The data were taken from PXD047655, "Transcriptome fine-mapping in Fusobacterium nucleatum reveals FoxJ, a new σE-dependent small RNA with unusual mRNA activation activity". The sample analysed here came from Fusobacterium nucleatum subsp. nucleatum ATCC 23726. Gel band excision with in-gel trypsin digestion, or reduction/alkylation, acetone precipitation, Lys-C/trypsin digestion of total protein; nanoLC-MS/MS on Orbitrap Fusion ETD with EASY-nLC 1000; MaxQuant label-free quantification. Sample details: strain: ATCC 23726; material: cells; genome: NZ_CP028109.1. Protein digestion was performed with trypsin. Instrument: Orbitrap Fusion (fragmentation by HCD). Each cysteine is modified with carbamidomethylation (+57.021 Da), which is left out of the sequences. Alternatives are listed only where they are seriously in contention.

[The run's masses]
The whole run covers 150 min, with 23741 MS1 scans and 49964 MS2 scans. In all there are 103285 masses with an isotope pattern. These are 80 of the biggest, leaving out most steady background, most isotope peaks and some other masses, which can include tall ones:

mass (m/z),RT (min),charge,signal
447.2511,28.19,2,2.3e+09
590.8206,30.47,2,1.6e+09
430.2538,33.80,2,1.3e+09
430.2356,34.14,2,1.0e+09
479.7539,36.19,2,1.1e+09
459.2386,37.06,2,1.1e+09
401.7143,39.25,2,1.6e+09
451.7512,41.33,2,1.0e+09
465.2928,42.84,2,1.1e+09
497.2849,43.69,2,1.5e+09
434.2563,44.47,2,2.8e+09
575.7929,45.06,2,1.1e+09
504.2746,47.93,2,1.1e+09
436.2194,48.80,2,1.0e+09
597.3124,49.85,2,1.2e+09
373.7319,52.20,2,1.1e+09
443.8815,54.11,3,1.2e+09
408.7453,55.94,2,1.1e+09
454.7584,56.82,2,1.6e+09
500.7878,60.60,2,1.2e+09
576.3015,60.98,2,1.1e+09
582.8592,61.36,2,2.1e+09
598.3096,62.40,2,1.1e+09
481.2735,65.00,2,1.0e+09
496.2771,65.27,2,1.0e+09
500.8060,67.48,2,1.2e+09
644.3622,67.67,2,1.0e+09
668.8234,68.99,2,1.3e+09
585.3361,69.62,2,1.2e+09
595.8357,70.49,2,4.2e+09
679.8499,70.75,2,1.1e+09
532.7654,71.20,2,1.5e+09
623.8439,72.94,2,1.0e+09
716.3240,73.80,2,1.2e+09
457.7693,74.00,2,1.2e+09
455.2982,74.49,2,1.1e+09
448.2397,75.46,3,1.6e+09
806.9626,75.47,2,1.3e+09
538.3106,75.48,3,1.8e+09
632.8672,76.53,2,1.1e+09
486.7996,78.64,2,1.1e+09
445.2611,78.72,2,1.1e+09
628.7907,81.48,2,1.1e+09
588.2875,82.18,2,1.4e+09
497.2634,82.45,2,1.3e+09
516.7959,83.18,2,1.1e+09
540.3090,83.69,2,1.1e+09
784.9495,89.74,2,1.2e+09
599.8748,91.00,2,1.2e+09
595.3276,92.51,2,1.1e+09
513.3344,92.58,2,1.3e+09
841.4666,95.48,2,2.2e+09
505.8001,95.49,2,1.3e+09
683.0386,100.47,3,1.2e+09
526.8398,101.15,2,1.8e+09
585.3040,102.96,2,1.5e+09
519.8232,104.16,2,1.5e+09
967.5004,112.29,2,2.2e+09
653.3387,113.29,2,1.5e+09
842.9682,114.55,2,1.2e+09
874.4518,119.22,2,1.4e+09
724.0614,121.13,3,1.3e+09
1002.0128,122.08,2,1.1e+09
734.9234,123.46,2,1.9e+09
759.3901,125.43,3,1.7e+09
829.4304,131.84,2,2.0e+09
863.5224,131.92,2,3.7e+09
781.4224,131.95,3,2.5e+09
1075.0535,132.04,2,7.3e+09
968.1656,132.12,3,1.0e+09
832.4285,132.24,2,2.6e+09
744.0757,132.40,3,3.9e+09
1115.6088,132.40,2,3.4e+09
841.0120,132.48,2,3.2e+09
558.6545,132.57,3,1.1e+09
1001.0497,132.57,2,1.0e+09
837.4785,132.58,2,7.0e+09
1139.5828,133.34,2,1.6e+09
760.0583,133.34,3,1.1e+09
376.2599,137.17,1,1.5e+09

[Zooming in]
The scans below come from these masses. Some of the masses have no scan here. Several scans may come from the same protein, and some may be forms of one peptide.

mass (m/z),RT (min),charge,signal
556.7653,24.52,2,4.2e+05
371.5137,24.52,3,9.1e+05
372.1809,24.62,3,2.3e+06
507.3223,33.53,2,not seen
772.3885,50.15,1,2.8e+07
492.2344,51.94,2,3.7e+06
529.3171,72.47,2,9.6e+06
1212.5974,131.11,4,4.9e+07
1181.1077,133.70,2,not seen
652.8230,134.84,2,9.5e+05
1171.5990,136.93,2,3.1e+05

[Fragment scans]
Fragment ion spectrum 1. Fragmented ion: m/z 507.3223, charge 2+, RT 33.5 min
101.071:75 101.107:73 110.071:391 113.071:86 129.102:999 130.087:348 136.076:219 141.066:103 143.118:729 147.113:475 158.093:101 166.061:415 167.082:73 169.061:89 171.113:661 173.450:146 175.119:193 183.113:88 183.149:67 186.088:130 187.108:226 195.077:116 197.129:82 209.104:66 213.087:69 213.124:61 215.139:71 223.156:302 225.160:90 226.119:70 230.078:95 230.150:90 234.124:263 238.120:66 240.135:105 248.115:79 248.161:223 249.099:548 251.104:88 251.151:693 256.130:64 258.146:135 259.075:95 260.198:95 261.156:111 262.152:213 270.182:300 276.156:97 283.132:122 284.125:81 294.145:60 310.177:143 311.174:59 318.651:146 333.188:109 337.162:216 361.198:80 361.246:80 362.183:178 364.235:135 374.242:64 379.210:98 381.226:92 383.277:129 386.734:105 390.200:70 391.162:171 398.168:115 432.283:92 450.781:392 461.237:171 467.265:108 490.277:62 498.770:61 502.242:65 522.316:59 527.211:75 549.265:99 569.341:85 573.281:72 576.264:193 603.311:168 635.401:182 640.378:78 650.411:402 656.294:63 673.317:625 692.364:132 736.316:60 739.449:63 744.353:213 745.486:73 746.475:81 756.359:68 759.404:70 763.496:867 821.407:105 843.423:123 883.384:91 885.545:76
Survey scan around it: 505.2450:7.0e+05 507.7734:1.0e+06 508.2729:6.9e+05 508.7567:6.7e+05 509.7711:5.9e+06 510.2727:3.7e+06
Leading candidate: IHLIRPHK
Confidence in the match: 98%
Interpreted peaks:
y1	147.11
y3	381.23
y5	650.41
y6	763.50
y7++	450.78
b2	251.15
b3	364.24
y1-H2O	129.10
y1-NH3	130.09
y6-NH3	746.48
a2	223.16
int. LIR	383.28
K immonium	101.11
H immonium	110.07

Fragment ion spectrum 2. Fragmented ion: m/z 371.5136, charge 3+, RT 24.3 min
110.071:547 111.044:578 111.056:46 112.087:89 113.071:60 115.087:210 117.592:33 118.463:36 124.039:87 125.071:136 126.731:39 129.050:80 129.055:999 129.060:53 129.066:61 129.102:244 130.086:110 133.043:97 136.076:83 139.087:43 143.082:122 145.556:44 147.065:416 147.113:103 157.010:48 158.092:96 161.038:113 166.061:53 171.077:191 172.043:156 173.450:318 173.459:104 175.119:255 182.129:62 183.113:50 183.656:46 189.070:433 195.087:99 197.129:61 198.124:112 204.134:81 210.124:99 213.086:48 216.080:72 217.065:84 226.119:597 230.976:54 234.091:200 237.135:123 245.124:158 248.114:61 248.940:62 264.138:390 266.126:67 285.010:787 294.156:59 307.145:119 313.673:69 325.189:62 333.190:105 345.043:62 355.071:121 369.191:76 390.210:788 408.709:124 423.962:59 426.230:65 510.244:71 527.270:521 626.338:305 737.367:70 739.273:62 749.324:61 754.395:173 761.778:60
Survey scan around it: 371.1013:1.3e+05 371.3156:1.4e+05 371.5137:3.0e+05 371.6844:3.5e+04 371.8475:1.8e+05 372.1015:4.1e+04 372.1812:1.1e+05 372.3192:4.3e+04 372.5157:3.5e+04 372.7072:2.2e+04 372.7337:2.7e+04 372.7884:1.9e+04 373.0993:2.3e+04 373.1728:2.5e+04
Leading candidate: CTPQVHGASR
Confidence in the match: 99%
Interpreted peaks:
y1	175.12
y3	333.19
y4	390.21
y5	527.27
y5++	264.14
y6	626.34
y6++	313.67
y7	754.40
y8++	426.23
y1-NH3	158.09
y2-NH3	245.12
y5-NH3	510.24
y7-NH3	737.37
y7-NH3++	369.19
a1	133.04
a2	234.09
int. HGA	266.13
int. VHG	294.16
int. PQV	325.19
H immonium	110.07
R-NH3 immonium	112.09

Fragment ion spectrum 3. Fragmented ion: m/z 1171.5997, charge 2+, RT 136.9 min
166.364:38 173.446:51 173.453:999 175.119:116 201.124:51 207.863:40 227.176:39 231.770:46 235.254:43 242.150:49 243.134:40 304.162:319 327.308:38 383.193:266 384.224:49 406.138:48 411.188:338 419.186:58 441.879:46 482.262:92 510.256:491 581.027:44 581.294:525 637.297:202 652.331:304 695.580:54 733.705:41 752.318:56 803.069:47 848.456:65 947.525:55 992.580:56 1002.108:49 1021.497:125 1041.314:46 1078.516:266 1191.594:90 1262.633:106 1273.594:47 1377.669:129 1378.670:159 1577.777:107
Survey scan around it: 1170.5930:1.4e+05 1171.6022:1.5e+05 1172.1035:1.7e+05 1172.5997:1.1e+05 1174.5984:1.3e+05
Leading candidate: [-17.0265]-QADIVAALTVDALGGIVDAFDER
Confidence in the match: 99%
Interpreted peaks:
y1	175.12
y2	304.16
y3	419.19
y5	637.30
y6	752.32
y9	1021.50
y10	1078.52
y11	1191.59
y12	1262.63
y13	1377.67
y15	1577.78
b4	411.19
b5	510.26
b6	581.29
b7	652.33
b9-H2O	848.46
b10-H2O	947.53
a4	383.19
a5	482.26
int. TV	201.12
int. VAA	242.15
y13 isotope	1378.67

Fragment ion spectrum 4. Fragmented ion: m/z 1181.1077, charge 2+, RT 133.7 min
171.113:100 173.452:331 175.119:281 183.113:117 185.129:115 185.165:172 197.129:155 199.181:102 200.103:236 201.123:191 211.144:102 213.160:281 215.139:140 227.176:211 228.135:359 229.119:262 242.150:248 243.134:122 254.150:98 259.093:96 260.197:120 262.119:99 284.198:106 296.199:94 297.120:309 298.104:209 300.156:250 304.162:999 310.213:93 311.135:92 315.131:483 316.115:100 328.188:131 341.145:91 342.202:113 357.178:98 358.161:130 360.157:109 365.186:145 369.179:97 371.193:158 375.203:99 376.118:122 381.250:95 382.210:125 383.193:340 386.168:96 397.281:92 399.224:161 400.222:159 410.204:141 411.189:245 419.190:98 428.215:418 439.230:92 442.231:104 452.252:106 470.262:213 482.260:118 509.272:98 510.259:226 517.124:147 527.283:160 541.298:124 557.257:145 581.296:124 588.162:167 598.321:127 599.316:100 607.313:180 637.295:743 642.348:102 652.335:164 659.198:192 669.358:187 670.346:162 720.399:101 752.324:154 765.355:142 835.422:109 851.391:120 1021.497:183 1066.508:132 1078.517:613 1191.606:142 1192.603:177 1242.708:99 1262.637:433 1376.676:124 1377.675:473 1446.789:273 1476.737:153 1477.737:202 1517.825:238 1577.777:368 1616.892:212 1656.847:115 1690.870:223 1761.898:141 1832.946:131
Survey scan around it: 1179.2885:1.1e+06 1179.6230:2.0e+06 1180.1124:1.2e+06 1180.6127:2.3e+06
Leading candidate: QADIVAALTVDALGGIVDAFDER isolated at M+2
Confidence in the match: 99%
Interpreted peaks:
y1	175.12
y2	304.16
y3	419.19
y5	637.30
y6	752.32
y7	851.39
y9	1021.50
y10	1078.52
y11	1191.61
y12	1262.64
y13	1377.68
y14	1476.74
y15	1577.78
y16	1690.87
y17	1761.90
y18	1832.95
b2	200.10
b3	315.13
b4	428.22
b5	527.28
b6	598.32
b7	669.36
b3-H2O	297.12
b3-NH3	298.10
b4-H2O	410.20
b4-NH3	411.19
b5-H2O	509.27
b5-NH3	510.26
b6-NH3	581.30
b7-NH3	652.34
a4	400.22
int. VA	171.11
int. TV-H2O	183.11
int. AL	185.13
int. IV-CO	185.17
int. LT-H2O	197.13
int. TV	201.12
int. IV	213.16
int. LT	215.14
int. LGG	228.14
int. DI	229.12
int. VAA	242.15
int. IVA	284.20
int. ADI	300.16
int. DIV	328.19
int. DALG	357.18
int. ADIV	399.22
y11 isotope	1192.60
y14 isotope	1477.74

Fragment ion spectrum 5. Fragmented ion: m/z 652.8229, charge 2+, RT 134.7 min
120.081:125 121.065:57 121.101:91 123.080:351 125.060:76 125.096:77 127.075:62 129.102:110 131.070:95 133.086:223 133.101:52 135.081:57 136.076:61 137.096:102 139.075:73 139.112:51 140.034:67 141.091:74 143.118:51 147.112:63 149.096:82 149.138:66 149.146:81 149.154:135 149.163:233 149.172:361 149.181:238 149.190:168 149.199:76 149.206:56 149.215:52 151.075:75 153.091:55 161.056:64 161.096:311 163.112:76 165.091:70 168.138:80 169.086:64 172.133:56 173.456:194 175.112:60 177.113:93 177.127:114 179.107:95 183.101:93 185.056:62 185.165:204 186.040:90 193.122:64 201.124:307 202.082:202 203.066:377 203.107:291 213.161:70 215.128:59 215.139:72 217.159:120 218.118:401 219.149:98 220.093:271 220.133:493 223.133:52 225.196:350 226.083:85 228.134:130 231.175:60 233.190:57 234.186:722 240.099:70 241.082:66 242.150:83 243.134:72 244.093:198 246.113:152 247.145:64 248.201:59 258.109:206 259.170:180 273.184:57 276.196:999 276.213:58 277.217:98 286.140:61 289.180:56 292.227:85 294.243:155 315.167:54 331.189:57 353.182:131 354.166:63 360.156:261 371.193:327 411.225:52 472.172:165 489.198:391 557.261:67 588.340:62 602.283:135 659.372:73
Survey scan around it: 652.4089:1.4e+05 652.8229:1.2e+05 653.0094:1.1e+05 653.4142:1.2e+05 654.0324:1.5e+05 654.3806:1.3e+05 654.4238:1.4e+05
Leading candidate: none found

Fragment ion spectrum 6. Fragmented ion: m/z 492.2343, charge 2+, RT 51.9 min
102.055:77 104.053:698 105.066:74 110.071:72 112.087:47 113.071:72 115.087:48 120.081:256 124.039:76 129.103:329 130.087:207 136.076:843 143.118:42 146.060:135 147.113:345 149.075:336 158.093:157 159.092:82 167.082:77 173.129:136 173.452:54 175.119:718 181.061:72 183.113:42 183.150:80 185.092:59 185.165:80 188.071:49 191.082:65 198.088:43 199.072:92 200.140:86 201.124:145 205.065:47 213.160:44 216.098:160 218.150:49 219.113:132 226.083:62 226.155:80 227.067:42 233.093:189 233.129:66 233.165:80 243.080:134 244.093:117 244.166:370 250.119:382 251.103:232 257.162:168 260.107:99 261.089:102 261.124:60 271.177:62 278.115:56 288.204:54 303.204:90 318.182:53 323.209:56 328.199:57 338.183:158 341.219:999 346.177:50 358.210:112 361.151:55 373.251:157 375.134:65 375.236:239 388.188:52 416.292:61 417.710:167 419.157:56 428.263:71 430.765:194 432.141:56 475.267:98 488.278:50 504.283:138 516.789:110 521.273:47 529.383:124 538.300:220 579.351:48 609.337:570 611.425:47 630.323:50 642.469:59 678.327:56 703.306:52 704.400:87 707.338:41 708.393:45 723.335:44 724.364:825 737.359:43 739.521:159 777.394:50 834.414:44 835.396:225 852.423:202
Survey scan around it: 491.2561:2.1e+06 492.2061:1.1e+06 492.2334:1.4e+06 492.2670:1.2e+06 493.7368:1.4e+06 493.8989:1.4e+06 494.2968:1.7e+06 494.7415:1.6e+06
Leading candidate: MQDAYSLR
Confidence in the match: 99%
Interpreted peaks:
y1	175.12
y2	288.20
y3	375.24
y4	538.30
y5	609.34
y6	724.36
y7	852.42
b2	260.11
b3	375.13
y1-NH3	158.09
y2-NH3	271.18
y3-NH3	358.21
y4-NH3	521.27
y6-NH3	707.34
y7-H2O	834.41
y7-NH3	835.40
y7-H2O++	417.71
b2-NH3	243.08
M immonium	104.05
R-NH3 immonium	112.09
Y immonium	136.08

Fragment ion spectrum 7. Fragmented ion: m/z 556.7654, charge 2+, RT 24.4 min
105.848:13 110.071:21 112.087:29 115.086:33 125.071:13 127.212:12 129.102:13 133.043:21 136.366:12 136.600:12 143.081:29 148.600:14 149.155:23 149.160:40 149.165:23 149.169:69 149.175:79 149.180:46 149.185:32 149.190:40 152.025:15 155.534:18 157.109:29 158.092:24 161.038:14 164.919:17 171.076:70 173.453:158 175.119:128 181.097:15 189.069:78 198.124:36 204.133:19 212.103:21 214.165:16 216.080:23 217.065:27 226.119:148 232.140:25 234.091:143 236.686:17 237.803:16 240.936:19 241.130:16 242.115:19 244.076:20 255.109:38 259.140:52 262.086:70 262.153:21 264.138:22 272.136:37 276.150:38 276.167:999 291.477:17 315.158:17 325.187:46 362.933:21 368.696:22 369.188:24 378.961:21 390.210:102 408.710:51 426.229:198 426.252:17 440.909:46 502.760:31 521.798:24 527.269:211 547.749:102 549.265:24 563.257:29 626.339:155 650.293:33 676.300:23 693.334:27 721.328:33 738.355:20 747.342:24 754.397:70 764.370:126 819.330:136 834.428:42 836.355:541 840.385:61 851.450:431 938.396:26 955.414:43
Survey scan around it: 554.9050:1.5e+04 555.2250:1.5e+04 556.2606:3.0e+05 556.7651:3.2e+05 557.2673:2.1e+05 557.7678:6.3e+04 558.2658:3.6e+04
Same neutral mass as scan 2, at another charge and at about the same time. Shared peaks include that scan's y1, y4, y5, y5++, y6, y7 and y8++.
Leading candidate: CTPQVHGASR
Confidence in the match: 99%
Interpreted peaks:
y1	175.12
y2	262.15
y4	390.21
y5	527.27
y5++	264.14
y6	626.34
y7	754.40
y8	851.45
y8++	426.23
b2	262.09
y1-H2O	157.11
y1-NH3	158.09
y7-H2O++	368.70
y7-NH3++	369.19
y8-NH3	834.43
b2-H2O	244.08
a1	133.04
a2	234.09
int. PQV	325.19
H immonium	110.07
R-NH3 immonium	112.09

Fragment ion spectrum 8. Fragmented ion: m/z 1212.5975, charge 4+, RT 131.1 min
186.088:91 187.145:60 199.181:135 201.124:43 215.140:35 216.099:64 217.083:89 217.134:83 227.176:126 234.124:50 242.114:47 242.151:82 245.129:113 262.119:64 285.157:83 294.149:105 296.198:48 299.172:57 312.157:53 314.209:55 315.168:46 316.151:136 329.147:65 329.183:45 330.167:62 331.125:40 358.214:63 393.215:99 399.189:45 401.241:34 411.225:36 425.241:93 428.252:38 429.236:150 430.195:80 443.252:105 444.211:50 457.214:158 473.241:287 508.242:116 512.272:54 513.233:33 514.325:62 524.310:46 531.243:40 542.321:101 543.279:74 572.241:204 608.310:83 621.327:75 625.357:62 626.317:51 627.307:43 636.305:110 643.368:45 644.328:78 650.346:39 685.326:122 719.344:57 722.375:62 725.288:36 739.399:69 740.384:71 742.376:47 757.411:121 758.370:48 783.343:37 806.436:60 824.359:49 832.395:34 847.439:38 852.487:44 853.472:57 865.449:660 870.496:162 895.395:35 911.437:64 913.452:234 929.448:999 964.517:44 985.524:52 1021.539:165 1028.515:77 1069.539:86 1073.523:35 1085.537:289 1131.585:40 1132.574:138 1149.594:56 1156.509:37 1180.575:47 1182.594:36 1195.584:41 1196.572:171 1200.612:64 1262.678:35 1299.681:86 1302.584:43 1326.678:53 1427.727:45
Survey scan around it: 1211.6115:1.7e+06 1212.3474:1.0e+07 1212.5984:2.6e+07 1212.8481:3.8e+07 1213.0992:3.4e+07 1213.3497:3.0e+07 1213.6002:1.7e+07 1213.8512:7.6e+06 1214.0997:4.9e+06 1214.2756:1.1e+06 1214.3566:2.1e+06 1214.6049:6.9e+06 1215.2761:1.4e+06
Leading candidate: no peptide assigned

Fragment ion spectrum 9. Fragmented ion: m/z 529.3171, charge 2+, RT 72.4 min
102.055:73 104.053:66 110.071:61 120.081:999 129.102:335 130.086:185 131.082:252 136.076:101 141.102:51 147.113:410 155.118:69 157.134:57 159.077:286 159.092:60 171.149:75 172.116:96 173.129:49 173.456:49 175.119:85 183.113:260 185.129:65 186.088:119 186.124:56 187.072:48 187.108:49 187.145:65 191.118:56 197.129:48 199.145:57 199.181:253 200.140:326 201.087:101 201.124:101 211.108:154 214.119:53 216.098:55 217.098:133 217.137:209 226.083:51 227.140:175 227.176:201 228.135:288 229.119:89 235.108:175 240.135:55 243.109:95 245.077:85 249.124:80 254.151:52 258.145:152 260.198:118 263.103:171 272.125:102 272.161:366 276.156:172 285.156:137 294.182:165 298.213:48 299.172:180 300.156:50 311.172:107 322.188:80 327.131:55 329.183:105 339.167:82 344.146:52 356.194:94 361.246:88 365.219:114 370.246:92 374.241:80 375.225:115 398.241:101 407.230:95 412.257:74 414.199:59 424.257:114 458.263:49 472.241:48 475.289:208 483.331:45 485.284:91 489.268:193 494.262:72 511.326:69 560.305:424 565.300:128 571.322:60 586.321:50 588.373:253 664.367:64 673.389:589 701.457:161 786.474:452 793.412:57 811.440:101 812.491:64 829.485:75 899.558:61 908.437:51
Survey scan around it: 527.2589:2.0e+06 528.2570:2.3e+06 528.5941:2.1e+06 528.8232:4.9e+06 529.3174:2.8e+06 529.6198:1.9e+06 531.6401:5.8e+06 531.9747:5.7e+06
Leading candidate: SAILLANVEK
Confidence in the match: 99%
Interpreted peaks:
y1	147.11
y2	276.16
y3	375.23
y4	489.27
y5	560.31
y6	673.39
y7	786.47
y8	899.56
b2	159.08
b3	272.16
y1-H2O	129.10
y1-NH3	130.09
y2-H2O	258.15
y4-NH3	472.24
b3-H2O	254.15
a2	131.08
int. ANV	285.16
int. AIL	298.21
int. LAN	299.17
int. LANV	398.24
int. LLAN	412.26
int. ANVE	414.20
E immonium	102.06
Likely co-fragmented peptide: LNQLLNTIK, 2+, precursor 528.83. Ions: b2 228.14, y2 260.20, b3 356.19, y3 361.25, y4 475.29, y5 588.37, y6 701.46

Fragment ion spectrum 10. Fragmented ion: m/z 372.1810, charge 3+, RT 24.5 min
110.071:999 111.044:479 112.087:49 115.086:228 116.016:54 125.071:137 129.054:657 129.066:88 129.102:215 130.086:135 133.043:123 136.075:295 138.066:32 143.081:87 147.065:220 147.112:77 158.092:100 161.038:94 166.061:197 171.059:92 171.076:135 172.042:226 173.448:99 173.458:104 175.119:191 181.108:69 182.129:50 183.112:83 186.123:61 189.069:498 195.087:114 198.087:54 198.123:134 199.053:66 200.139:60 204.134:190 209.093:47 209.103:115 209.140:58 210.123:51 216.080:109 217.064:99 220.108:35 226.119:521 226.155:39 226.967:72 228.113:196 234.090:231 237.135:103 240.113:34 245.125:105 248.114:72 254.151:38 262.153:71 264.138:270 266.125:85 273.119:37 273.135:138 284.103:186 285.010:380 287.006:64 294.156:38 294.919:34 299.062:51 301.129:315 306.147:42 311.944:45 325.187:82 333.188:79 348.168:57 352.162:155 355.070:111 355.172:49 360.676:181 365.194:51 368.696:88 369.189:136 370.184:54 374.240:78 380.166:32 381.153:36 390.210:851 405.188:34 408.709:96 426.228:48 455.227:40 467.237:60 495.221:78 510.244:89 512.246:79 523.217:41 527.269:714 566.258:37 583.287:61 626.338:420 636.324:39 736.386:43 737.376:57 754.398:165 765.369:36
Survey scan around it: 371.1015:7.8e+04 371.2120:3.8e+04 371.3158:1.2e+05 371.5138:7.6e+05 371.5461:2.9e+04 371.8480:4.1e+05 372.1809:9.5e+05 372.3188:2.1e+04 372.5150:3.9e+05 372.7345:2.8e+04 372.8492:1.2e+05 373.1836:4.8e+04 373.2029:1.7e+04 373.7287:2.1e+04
Leading candidate: CTPQVHGASR isolated at M+2
Confidence in the match: 99%
Interpreted peaks:
y1	175.12
y2	262.15
y3	333.19
y4	390.21
y5	527.27
y5++	264.14
y6	626.34
y7	754.40
y8++	426.23
y1-NH3	158.09
y2-NH3	245.13
y5-NH3	510.24
y7-H2O	736.39
y7-NH3	737.38
y7-H2O++	368.70
y7-NH3++	369.19
a1	133.04
a2	234.09
int. HGA	266.13
int. VHG	294.16
int. PQV	325.19
int. QVH	365.19
H immonium	110.07
R-NH3 immonium	112.09

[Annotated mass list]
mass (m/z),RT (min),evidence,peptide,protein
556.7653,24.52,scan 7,CTPQVHGASR,hutH2
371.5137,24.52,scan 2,CTPQVHGASR,hutH2
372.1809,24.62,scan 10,CTPQVHGASR isolated at M+2,hutH2
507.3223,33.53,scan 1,IHLIRPHK,hutH2
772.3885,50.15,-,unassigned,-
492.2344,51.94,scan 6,MQDAYSLR,hutH2
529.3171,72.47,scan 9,SAILLANVEK,hutH2
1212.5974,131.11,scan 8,unassigned,-
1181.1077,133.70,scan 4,QADIVAALTVDALGGIVDAFDER isolated at M+2,a variant or close relative of hutH2
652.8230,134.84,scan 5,unassigned,-
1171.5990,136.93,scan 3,[-17.0265]-QADIVAALTVDALGGIVDAFDER,a variant or close relative of hutH2

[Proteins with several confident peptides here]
- Scans 1, 2, 3, 4, 6, 7, 9 and 10: 5 peptides of Histidine ammonia-lyase 2 (hutH2, Q8RDU4) or of its close relatives.